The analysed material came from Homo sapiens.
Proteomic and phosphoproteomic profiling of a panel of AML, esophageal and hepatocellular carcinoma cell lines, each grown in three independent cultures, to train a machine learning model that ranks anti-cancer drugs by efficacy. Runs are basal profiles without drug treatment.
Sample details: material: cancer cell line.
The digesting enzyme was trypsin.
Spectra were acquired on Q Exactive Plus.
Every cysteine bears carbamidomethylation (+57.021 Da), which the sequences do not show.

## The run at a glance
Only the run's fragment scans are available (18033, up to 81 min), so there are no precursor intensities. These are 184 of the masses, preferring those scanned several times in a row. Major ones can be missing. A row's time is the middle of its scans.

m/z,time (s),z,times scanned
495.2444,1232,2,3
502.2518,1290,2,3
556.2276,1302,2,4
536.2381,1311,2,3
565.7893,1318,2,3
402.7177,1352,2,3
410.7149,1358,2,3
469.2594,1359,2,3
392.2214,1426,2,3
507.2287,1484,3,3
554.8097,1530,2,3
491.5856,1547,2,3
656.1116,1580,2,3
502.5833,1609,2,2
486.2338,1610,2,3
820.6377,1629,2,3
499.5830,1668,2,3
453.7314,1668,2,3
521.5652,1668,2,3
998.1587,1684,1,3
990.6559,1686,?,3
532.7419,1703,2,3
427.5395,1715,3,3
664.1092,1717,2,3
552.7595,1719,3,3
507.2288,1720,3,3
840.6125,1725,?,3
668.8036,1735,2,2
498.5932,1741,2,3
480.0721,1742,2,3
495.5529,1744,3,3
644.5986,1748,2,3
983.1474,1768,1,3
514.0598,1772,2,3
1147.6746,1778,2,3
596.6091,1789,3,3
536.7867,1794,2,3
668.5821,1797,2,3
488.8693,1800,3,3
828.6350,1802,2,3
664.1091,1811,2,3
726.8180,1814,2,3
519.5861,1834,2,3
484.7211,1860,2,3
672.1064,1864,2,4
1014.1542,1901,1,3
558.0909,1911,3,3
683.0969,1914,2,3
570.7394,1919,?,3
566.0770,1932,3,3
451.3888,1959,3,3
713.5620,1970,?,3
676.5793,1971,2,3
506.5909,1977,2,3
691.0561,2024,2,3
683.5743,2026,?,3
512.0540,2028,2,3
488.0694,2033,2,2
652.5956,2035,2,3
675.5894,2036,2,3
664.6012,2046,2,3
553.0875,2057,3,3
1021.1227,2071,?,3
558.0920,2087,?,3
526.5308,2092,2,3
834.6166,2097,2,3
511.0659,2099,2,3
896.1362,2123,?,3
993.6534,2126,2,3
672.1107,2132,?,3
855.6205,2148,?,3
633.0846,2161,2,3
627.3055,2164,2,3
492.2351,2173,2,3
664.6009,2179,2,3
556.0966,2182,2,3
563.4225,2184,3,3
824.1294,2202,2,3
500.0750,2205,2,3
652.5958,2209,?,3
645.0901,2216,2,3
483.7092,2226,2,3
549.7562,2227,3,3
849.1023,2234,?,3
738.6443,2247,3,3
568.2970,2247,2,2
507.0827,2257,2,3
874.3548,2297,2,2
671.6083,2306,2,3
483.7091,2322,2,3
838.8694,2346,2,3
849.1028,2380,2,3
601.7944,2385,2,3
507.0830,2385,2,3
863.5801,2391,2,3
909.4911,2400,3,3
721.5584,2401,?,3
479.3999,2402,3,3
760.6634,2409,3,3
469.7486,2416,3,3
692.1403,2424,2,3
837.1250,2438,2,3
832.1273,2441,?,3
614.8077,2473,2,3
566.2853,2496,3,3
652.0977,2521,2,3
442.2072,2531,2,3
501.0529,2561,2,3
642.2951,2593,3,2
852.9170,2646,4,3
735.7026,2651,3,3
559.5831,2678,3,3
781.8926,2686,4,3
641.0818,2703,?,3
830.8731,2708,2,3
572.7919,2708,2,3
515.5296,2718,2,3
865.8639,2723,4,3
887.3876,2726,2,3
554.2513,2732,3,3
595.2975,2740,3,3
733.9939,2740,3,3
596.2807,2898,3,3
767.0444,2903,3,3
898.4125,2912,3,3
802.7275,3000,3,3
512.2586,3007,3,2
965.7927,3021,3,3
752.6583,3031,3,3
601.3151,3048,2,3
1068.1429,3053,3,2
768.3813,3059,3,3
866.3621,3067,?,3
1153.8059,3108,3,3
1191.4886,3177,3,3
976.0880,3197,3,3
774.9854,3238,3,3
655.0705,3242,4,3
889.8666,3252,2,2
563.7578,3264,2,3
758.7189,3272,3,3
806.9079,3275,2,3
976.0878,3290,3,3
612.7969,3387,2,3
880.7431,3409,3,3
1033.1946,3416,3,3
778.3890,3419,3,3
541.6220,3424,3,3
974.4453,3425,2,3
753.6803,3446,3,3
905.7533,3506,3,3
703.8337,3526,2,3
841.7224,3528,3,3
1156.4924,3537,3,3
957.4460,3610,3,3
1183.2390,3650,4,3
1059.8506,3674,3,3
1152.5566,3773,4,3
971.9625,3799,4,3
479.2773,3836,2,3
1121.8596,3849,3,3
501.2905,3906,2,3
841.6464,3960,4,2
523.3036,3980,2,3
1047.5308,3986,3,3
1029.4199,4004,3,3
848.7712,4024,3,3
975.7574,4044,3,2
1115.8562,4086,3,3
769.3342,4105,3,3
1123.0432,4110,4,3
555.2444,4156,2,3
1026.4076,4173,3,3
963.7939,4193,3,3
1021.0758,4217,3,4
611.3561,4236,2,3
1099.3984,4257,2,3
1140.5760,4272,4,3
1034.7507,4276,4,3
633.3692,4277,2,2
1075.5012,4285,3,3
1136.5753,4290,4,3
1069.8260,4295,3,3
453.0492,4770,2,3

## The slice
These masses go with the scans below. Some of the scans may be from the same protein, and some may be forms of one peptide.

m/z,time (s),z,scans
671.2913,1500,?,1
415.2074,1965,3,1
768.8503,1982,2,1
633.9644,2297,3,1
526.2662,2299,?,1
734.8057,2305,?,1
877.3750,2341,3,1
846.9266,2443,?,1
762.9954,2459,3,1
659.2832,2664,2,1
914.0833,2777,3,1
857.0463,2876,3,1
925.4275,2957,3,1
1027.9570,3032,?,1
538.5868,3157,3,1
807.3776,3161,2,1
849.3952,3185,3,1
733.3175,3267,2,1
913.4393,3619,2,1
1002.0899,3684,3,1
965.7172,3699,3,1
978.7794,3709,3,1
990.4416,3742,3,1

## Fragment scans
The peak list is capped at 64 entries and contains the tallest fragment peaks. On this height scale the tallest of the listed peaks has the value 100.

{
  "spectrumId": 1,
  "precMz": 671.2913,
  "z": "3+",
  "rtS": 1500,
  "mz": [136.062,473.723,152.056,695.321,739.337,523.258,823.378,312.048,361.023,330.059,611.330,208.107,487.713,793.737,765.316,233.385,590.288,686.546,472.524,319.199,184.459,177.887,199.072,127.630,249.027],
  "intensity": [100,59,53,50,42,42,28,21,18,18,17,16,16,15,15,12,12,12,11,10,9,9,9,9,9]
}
Candidate sequences:
1. DTASHVQSS(+79.97)PVQSDSSTAK (confidence 50%)
2. DTASHVQS(+79.97)SPVQSDSSTAK (confidence 5%)
3. something else (confidence 45%)
Same sequence; the site is what is uncertain.
Source protein: Filaggrin (FLG, P20930), a common contaminant, if the peptide is right
Annotated peaks under the best match: 199.072 (b(2)-H2O), 319.199 (y(3)), 590.288 (y(6)-H2O), 695.321 (y(7)), 739.337 (b(7)), 823.378 (y(8))

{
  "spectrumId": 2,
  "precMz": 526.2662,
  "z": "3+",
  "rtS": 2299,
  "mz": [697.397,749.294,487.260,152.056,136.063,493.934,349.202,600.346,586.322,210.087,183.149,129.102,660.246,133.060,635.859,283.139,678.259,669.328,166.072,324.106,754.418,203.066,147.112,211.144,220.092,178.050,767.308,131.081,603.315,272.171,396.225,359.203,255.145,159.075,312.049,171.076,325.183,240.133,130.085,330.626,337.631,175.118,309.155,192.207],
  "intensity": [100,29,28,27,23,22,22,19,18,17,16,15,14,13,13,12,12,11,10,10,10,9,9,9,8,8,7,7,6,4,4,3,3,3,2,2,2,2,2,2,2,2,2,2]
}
Candidate sequences:
1. RS(+79.97)PTSSAIPLQSPR (confidence 90%)
Source protein: Microtubule-associated tumor suppressor 1 (MTUS1, Q9ULD2)
Annotated peaks: 131.081 (SA-CO internal), 159.075 (SA internal), 175.118 (y(1)), 183.149 (IP-CO internal), 211.144 (IP internal), 255.145 (y(2)-NH3), 272.171 (y(2)), 324.106 (b(2)), 349.202 (y(6)^2), 359.203 (y(3)), 487.260 (y(4)), 600.346 (y(5)), 669.328 (b(7)-H3PO4), 678.259 (b(6)-H2O), 697.397 (y(6)), 749.294 (b(7)-H2O), 767.308 (b(7))

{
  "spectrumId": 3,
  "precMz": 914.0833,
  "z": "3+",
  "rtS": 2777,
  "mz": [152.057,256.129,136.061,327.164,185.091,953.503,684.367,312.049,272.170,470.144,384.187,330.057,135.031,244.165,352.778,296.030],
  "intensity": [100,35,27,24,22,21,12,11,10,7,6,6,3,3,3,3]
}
Candidate sequences:
1. (+42.01)-AAAAGPGAALS(+79.97)PRPCDSDPATPGAQSPK (confidence 55%)
2. (+42.01)-AAAAGPGAALSPRPCDS(+79.97)DPATPGAQSPK (confidence 30%)
3. something else (confidence 15%)
Same sequence; the site is what is uncertain.
Source protein: PHD finger protein 10 (PHF10, Q8WUB8)
Annotated peaks under the best match: 185.091 (b(2)), 244.165 (y(2)), 256.129 (b(3)), 327.164 (b(4)), 384.187 (b(5)), 684.367 (y(7)), 953.503 (y(10))

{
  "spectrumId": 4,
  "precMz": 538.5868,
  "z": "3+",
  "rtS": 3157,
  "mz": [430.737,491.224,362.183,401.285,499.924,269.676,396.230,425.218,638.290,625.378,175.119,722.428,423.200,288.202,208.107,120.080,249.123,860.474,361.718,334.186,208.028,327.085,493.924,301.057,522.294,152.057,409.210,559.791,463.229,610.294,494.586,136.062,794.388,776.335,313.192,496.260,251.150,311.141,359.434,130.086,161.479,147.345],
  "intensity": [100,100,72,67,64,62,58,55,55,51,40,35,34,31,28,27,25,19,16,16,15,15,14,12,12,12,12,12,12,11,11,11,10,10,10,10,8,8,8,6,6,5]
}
Candidate sequences:
1. (-17.03)-QLHEFSS(+79.97)PSHLLR (confidence 95%)
Source protein: Tumor protein 63 (TP63, Q9H3D4)
Annotated peaks: 120.080 (F immonium), 175.119 (y(1)), 251.150 (LH internal), 269.676 (y(4)^2), 288.202 (y(2)), 313.192 (y(5)^2), 334.186 (a(3)), 361.718 (y(6)^2), 362.183 (b(3)), 396.230 (y(7)-H3PO4^2), 401.285 (y(3)), 463.229 (a(4)), 491.224 (b(4)), 610.294 (a(5)), 625.378 (y(5)), 638.290 (b(5)), 722.428 (y(6))

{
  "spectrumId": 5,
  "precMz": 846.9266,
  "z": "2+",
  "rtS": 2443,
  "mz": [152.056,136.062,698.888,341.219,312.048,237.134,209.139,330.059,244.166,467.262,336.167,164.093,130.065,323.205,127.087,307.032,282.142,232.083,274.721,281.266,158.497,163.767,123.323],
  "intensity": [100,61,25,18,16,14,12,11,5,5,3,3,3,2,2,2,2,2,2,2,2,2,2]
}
Candidate sequences:
1. TPHVQAVQGPLGS(+79.97)PPK (confidence 90%)
Source protein: Plectin (PLEC, Q15149)
Annotated peaks: 244.166 (y(2)), 323.205 (y(3)-H2O), 336.167 (b(3)), 341.219 (y(3)), 467.262 (y(5)-H3PO4), 698.888 (y(14)-H3PO4^2)

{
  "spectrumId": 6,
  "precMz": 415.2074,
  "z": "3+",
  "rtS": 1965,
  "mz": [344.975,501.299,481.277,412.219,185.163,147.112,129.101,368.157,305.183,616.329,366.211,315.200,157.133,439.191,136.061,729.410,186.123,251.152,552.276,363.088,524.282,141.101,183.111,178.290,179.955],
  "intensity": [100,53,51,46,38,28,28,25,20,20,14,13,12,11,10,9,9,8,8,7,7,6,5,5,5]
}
Candidate sequences: not identified

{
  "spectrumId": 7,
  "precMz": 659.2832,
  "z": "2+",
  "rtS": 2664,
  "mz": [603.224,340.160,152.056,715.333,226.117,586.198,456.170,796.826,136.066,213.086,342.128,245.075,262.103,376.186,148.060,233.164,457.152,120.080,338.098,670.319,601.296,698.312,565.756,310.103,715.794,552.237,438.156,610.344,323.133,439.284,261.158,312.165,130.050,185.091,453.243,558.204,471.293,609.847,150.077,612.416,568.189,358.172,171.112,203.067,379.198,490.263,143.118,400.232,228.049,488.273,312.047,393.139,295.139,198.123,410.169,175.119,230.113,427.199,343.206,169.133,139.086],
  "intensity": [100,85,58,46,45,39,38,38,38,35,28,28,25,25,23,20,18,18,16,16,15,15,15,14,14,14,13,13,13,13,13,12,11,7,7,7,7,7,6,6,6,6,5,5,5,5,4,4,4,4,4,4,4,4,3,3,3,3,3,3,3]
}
Candidate sequences:
1. IFDPQNPDENE (confidence 99%)
Source protein: Crk-like protein (CRKL, P46109)
Annotated peaks: 120.080 (F immonium), 130.050 (y(1)-H2O), 148.060 (y(1)), 233.164 (a(2)), 245.075 (y(2)-NH3), 261.158 (b(2)), 262.103 (y(2)), 340.160 (PQN internal), 342.128 (PDE internal), 358.172 (b(3)-H2O), 376.186 (b(3)), 456.170 (NPDE internal), 552.237 (PQNPD internal), 586.198 (y(5)-NH3), 601.296 (b(5)), 603.224 (y(5)), 698.312 (b(6)-NH3), 715.333 (b(6))

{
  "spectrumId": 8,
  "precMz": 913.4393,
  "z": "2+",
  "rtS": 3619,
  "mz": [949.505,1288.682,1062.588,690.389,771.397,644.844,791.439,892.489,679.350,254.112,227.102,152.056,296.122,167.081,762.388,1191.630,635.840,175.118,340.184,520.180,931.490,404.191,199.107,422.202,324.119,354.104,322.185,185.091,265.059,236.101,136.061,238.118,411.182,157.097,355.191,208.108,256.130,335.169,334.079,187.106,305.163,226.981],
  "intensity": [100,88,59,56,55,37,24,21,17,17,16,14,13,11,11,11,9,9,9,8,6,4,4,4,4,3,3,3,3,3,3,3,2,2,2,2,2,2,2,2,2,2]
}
Candidate sequences:
1. VSS(+79.97)PSPELGTTPASIFR (confidence 85%)
2. VSSPS(+79.97)PELGTTPASIFR (confidence 15%)
Same sequence; the site is what is uncertain.
Source protein: GAS2-like protein 1 (GAS2L1, Q99501)
Annotated peaks under the best match: 157.097 (PS-CO internal), 167.081 (PS-H2O internal), 175.118 (y(1)), 185.091 (PS internal), 187.106 (b(2)), 199.107 (TP internal), 227.102 (PE internal), 256.130 (b(3)-H3PO4), 265.059 (S(+79.97)P internal), 322.185 (y(2)), 340.184 (PEL internal), 354.104 (b(3)), 411.182 (PSPE internal), 520.180 (b(5)-H2O), 635.840 (y(12)-H2O^2), 644.844 (y(12)^2), 679.350 (y(13)-H2O^2), 690.389 (y(6)), 771.397 (y(15)-H3PO4^2), 791.439 (y(7)), 892.489 (y(8)), 931.490 (y(9)-H2O), 949.505 (y(9)), 1062.588 (y(10)), 1191.630 (y(11)), 1288.682 (y(12))

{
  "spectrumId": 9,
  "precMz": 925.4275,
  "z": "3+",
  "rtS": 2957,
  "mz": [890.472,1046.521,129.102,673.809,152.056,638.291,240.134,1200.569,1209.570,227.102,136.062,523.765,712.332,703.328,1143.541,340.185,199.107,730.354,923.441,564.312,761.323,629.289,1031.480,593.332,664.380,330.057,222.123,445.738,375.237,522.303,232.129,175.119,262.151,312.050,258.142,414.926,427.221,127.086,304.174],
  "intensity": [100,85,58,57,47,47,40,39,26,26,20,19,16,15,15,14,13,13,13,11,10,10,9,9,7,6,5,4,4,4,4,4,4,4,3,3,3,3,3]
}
Candidate sequences:
1. EKPELSEPSHLNGPS(+79.97)SDPEAAFLSR (confidence 25%)
2. EKPELS(+79.97)EPSHLNGPSSDPEAAFLSR (confidence 25%)
3. EKPELSEPSHLNGPSS(+79.97)DPEAAFLSR (confidence 25%)
4. EKPELSEPS(+79.97)HLNGPSSDPEAAFLSR (confidence 15%)
Same sequence; the site is what is uncertain.
Source protein: Serine/threonine-protein kinase WNK1 (WNK1, Q9H4A3)
Annotated peaks under the best match: 175.119 (y(1)), 240.134 (b(2)-H2O), 258.142 (b(2)), 262.151 (y(2)), 340.185 (PEL internal), 375.237 (y(3)), 427.221 (PELS internal), 445.738 (y(8)^2), 522.303 (y(4)), 593.332 (y(5)), 664.380 (y(6)), 890.472 (y(8))

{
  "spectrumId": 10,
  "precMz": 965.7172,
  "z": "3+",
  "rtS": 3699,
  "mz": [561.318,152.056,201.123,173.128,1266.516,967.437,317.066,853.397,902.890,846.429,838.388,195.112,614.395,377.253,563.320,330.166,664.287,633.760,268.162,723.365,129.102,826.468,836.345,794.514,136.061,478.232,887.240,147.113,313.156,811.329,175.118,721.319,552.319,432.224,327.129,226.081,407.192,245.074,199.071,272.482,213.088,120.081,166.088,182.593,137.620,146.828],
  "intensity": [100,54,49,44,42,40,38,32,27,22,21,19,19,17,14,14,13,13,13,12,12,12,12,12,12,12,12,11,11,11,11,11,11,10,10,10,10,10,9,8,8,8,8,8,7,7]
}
Candidate sequences: unassigned

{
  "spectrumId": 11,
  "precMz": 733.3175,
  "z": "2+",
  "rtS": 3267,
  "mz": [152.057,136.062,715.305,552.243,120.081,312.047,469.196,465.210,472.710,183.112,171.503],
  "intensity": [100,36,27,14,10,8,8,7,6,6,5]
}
Candidate sequences:
1. VS(+79.97)LEEIYSGCTK (confidence 90%)
Source protein: DnaJ homolog subfamily B member 1 (DNAJB1, P25685) (or a close relative)
Annotated peaks: 465.210 (y(4)), 552.243 (y(5)), 715.305 (y(6))

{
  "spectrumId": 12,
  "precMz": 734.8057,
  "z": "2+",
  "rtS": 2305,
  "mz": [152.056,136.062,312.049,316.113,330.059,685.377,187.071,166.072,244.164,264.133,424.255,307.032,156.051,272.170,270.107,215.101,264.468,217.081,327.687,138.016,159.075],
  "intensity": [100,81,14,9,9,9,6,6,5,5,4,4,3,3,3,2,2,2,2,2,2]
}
Candidate sequences:
1. ADEASELACPT(+79.97)PK (confidence 85%)
2. something else (confidence 15%)
Source protein: Fatty acid synthase (FASN, P49327)
Annotated peaks: 159.075 (a(2)), 187.071 (b(2)), 244.164 (y(2)), 316.113 (b(3)), 424.255 (y(4)-H3PO4)

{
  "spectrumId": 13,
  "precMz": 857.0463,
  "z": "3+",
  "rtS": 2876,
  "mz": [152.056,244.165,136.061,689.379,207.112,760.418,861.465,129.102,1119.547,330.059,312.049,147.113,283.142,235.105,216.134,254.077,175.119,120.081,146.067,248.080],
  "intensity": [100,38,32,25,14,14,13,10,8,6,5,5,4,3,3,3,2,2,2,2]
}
Candidate sequences:
1. SFS(+79.97)KEELM(+15.99)SSDLEETAGSTSIPK (confidence 30%)
2. SFSKEELM(+15.99)SS(+79.97)DLEETAGSTSIPK (confidence 30%)
3. SFSKEELM(+15.99)S(+79.97)SDLEETAGSTSIPK (confidence 25%)
4. something else (confidence 15%)
Same sequence; the site is what is uncertain.
Source protein: Nucleolar protein 56 (NOP56, O00567)
Annotated peaks under the best match: 120.081 (F immonium), 129.102 (y(1)-H2O), 147.113 (y(1)), 207.112 (a(2)), 235.105 (b(2)), 244.165 (y(2)), 689.379 (y(7)), 760.418 (y(8)), 861.465 (y(9)), 1119.547 (y(11))

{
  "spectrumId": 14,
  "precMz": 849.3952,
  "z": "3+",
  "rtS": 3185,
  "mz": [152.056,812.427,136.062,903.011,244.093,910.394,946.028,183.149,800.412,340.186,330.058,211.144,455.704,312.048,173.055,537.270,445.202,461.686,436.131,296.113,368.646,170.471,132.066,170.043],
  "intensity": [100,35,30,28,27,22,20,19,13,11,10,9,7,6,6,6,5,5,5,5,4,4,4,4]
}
Candidate sequences:
1. DGAVNGPSVVGDQTPIEPQTS(+79.97)IER (confidence 40%)
2. DGAVNGPSVVGDQTPIEPQT(+79.97)SIER (confidence 20%)
3. something else (confidence 40%)
Same sequence; the site is what is uncertain.
Source protein: Nuclear autoantigenic sperm protein (NASP, P49321), if the peptide is right
Annotated peaks under the best match: 173.055 (b(2)), 244.093 (b(3)), 340.186 (PIE internal), 455.704 (y(7)^2), 812.427 (y(7)-H3PO4), 910.394 (y(7))

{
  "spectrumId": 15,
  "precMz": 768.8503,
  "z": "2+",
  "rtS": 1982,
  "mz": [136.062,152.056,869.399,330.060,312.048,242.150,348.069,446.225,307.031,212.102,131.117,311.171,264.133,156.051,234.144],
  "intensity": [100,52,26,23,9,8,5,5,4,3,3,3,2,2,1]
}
Candidate sequences:
1. LQQTVPADAS(+79.97)PDSK (confidence 85%)
2. something else (confidence 15%)
Source protein: E3 ubiquitin-protein ligase Topors (TOPORS, Q9NS56)
Annotated peaks: 234.144 (y(2)), 242.150 (b(2)), 446.225 (y(4)), 869.399 (y(9)-H3PO4)

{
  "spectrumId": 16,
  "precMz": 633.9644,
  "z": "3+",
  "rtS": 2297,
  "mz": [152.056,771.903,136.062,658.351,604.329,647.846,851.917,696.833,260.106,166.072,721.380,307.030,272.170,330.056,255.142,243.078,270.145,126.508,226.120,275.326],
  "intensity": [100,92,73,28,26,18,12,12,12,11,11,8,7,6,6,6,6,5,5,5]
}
Candidate sequences:
1. VCTFSPQRVS(+79.97)PTTSPR (confidence 85%)
2. something else (confidence 15%)
Source protein: GAS2-like protein 1 (GAS2L1, Q99501)
Annotated peaks: 226.120 (PQ internal), 255.142 (y(2)-NH3), 260.106 (b(2)), 272.170 (y(2)), 604.329 (y(11)-H3PO4^2), 647.846 (y(12)-H3PO4^2), 658.351 (y(6)), 696.833 (y(12)^2), 721.380 (y(13)-H3PO4^2), 771.903 (y(14)-H3PO4^2), 851.917 (y(15)-H3PO4^2)

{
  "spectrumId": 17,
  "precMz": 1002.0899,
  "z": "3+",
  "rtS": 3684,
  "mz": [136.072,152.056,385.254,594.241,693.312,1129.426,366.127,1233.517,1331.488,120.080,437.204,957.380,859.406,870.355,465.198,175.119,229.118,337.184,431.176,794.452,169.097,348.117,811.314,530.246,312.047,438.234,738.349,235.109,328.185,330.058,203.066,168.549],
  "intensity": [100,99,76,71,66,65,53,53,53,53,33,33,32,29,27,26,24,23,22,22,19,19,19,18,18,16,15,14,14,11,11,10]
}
Candidate sequences:
1. YSDVEVPASVTGYSFASDGDSGTCS(+79.97)PLR (confidence 80%)
2. YSDVEVPASVTGYSFASDGDSGT(+79.97)CSPLR (confidence 5%)
Same sequence; the site is what is uncertain.
Source protein: Alpha-adducin (ADD1, P35611)
Annotated peaks under the best match: 120.080 (F immonium), 169.097 (PA internal), 175.119 (y(1)), 203.066 (SD internal), 229.118 (VE internal), 235.109 (SF internal), 328.185 (VEV internal), 348.117 (b(3)-H2O), 366.127 (b(3)), 385.254 (y(3)), 431.176 (SDVE internal), 437.204 (a(4)), 465.198 (b(4)), 594.241 (b(5)), 693.312 (b(6)), 859.406 (y(8)-H3PO4), 870.355 (y(7)), 957.380 (y(8)), 1129.426 (y(10)), 1233.517 (y(12)-H3PO4), 1331.488 (y(12))

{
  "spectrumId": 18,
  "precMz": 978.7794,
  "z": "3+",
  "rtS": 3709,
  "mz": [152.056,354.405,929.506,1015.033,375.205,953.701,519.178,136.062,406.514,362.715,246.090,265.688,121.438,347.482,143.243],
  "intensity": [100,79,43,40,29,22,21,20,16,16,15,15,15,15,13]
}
Candidate sequences:
1. DSMNATSTPAALS(+79.97)PSVLTT(+79.97)PSKIEPMK (confidence 25%)
2. DSMNATSTPAALS(+79.97)PS(+79.97)VLTTPSKIEPMK (confidence 10%)
3. DSMNATSTPAALSPS(+79.97)VLTT(+79.97)PSKIEPMK (confidence 5%)
4. DSMNATSTPAALS(+79.97)PSVLT(+79.97)TPSKIEPMK (confidence 5%)
5. something else (confidence 55%)
Same sequence; the site is what is uncertain.
Source protein: Protein HIRA (HIRA, P54198), if the peptide is right
Annotated peaks under the best match: 375.205 (y(3)), 519.178 (b(5)), 929.506 (y(8)), 1015.033 (y(19)-H3PO4^2)

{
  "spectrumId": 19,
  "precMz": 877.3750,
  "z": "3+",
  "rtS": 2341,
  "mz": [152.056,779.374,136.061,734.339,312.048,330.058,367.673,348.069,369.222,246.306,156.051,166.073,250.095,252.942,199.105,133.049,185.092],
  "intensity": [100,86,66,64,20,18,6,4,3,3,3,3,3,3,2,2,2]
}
Candidate sequences:
1. SPSEESAPTTSPESVS(+79.97)GSVPSSGSSGR (confidence 20%)
2. SPSEESAPTTSPESVSGS(+79.97)VPSSGSSGR (confidence 10%)
3. SPSEESAPTTS(+79.97)PESVSGSVPSSGSSGR (confidence 10%)
4. SPSEESAPTTSPES(+79.97)VSGSVPSSGSSGR (confidence 5%)
5. something else (confidence 55%)
Same sequence; the site is what is uncertain.
Source protein: UV excision repair protein RAD23 homolog A (RAD23A, P54725), if the peptide is right
Annotated peaks under the best match: 185.092 (b(2)), 367.673 (y(8)^2), 734.339 (y(8))

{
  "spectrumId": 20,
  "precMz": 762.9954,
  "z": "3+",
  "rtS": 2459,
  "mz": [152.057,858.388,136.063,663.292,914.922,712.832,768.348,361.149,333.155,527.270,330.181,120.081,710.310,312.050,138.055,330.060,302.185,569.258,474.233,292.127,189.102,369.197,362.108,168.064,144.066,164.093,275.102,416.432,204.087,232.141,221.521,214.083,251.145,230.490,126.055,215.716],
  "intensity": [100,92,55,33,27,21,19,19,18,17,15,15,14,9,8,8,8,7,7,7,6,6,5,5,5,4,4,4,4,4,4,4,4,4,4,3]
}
Candidate sequences:
1. SGS(+79.97)FIYQVSTHEQSESAHGR (confidence 30%)
2. S(+79.97)GSFIYQVSTHEQSESAHGR (confidence 30%)
3. S(+79.97)GSFLYQVSTHEQSESAHGR (confidence 30%)
Source protein: Filaggrin (FLG, P20930), a common contaminant
Annotated peaks under the best match: 120.081 (F immonium), 214.083 (b(3)-H3PO4), 232.141 (y(2)), 292.127 (YQ internal), 361.149 (b(4)-H3PO4), 369.197 (y(3)), 474.233 (b(5)-H3PO4), 527.270 (y(5)), 569.258 (y(10)^2), 663.292 (y(12)^2), 712.832 (y(13)^2), 768.348 (y(14)-NH3^2), 858.388 (y(15)^2), 914.922 (y(16)^2)

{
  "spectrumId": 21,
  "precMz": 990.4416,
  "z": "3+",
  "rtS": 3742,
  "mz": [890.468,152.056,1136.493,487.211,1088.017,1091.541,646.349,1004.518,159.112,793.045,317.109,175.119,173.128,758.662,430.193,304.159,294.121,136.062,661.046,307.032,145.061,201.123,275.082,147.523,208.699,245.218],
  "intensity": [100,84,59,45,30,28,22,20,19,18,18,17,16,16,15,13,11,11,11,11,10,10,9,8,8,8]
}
Candidate sequences:
1. SLTTECHLLDS(+79.97)PGLNCSNPFTQLER (confidence 50%)
2. SLTT(+79.97)ECHLLDSPGLNCSNPFTQLER (confidence 15%)
3. SLT(+79.97)TECHLLDSPGLNCSNPFTQLER (confidence 15%)
4. something else (confidence 20%)
Same sequence; the site is what is uncertain.
Source protein: Disks large-associated protein 5 (DLGAP5, Q15398)
Annotated peaks under the best match: 173.128 (a(2)), 175.119 (y(1)), 201.123 (b(2)), 304.159 (y(2)), 646.349 (y(5)), 890.468 (y(7)), 1004.518 (y(8)), 1091.541 (y(9))

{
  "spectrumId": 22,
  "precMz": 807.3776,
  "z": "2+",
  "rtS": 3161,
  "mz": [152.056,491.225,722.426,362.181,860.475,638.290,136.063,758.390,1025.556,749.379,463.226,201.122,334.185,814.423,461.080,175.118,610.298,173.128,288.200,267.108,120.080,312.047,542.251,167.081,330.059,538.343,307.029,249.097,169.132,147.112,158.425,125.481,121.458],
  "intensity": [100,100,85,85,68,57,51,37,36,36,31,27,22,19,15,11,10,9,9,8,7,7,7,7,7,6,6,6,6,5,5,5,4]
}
Same neutral mass as scan 4, at another charge and at about the same time. Recurring here: that scan's b(3), b(4), b(5), y(1), y(2) and y(6).
Candidate sequences:
1. (-17.03)-QLHEFSS(+79.97)PSHLLR (confidence 75%)
2. (-17.03)-QLHEFS(+79.97)SPSHLLR (confidence 20%)
Same sequence; the site is what is uncertain.
Source protein: Tumor protein 63 (TP63, Q9H3D4)
Annotated peaks under the best match: 120.080 (F immonium), 175.118 (y(1)), 249.097 (HE-H2O internal), 267.108 (HE internal), 288.200 (y(2)), 334.185 (a(3)), 362.181 (b(3)), 463.226 (a(4)), 491.225 (b(4)), 538.343 (y(4)), 610.298 (a(5)), 638.290 (b(5)), 722.426 (y(6)), 758.390 (parent-H3PO4^2), 1025.556 (y(9)-H3PO4)

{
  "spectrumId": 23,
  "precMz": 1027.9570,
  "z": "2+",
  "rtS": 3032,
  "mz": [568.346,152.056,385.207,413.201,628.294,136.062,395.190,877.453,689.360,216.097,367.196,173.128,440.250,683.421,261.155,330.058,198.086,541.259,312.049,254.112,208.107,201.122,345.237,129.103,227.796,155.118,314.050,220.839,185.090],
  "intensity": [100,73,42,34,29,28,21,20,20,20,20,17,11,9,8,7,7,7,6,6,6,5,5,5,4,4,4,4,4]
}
Candidate sequences:
1. (-17.03)-QTSIQSPSSYGNSS(+79.97)PPLNK (confidence 60%)
2. (-17.03)-QTSIQSPSSYGNS(+79.97)SPPLNK (confidence 10%)
3. (-17.03)-QTSIQSPSS(+79.97)YGNSSPPLNK (confidence 10%)
4. (-17.03)-QTSIQSPS(+79.97)SYGNSSPPLNK (confidence 5%)
5. something else (confidence 15%)
Same sequence; the site is what is uncertain.
Source protein: Tumor protein 63 (TP63, Q9H3D4)
Annotated peaks under the best match: 129.103 (y(1)-H2O), 185.090 (a(2)), 261.155 (y(2)), 385.207 (a(4)), 395.190 (b(4)-H2O), 413.201 (b(4)), 541.259 (b(5)), 568.346 (y(5)), 628.294 (b(6))

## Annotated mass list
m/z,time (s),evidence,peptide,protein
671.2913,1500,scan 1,DTASHVQSS(+79.97)PVQSDSSTAK (uncertain),"FLG, a contaminant, if the peptide is right"
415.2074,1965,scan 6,unlabelled,-
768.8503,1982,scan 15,LQQTVPADAS(+79.97)PDSK,TOPORS
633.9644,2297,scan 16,VCTFSPQRVS(+79.97)PTTSPR,GAS2L1
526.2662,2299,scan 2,RS(+79.97)PTSSAIPLQSPR,MTUS1
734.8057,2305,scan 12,ADEASELACPT(+79.97)PK,FASN
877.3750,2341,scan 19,SPSEESAPTTSPESVS(+79.97)GSVPSSGSSGR (only a guess),"RAD23A, if the peptide is right"
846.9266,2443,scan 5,TPHVQAVQGPLGS(+79.97)PPK,PLEC
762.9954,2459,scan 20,SGS(+79.97)FIYQVSTHEQSESAHGR (site uncertain),"FLG, a contaminant"
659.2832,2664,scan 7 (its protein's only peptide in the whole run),IFDPQNPDENE,CRKL (rests on one peptide)
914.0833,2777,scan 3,(+42.01)-AAAAGPGAALS(+79.97)PRPCDSDPATPGAQSPK (site uncertain),PHF10
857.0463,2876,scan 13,SFS(+79.97)KEELM(+15.99)SSDLEETAGSTSIPK (site uncertain),NOP56
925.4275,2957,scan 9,EKPELSEPSHLNGPS(+79.97)SDPEAAFLSR (site uncertain),WNK1
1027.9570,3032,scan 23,(-17.03)-QTSIQSPSSYGNSS(+79.97)PPLNK (site uncertain),TP63
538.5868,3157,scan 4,(-17.03)-QLHEFSS(+79.97)PSHLLR,TP63
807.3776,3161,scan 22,(-17.03)-QLHEFSS(+79.97)PSHLLR (site uncertain),TP63
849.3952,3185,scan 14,DGAVNGPSVVGDQTPIEPQTS(+79.97)IER (only a guess),"NASP, if the peptide is right"
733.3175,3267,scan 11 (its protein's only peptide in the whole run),VS(+79.97)LEEIYSGCTK,DNAJB1 (or a close relative) (rests on one peptide)
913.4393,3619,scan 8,VSS(+79.97)PSPELGTTPASIFR (site uncertain),GAS2L1
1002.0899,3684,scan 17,YSDVEVPASVTGYSFASDGDSGTCS(+79.97)PLR (site uncertain),ADD1
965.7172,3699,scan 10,unlabelled,-
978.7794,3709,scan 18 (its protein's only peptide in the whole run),DSMNATSTPAALS(+79.97)PSVLTT(+79.97)PSKIEPMK (only a guess),"HIRA, if the peptide is right (rests on one peptide)"
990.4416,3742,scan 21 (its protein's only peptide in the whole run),SLTTECHLLDS(+79.97)PGLNCSNPFTQLER (site uncertain),DLGAP5 (rests on one peptide)

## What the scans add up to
- Scans 4, 22 and 23: 2 peptides of Tumor protein 63 (TP63, Q9H3D4). These scans cover residues 450-468 and 606-618 of its 680 residues.
- Scans 8 and 16: 2 peptides of GAS2-like protein 1 (GAS2L1, Q99501). These scans cover residues 288-303 and 488-504 of its 681 residues.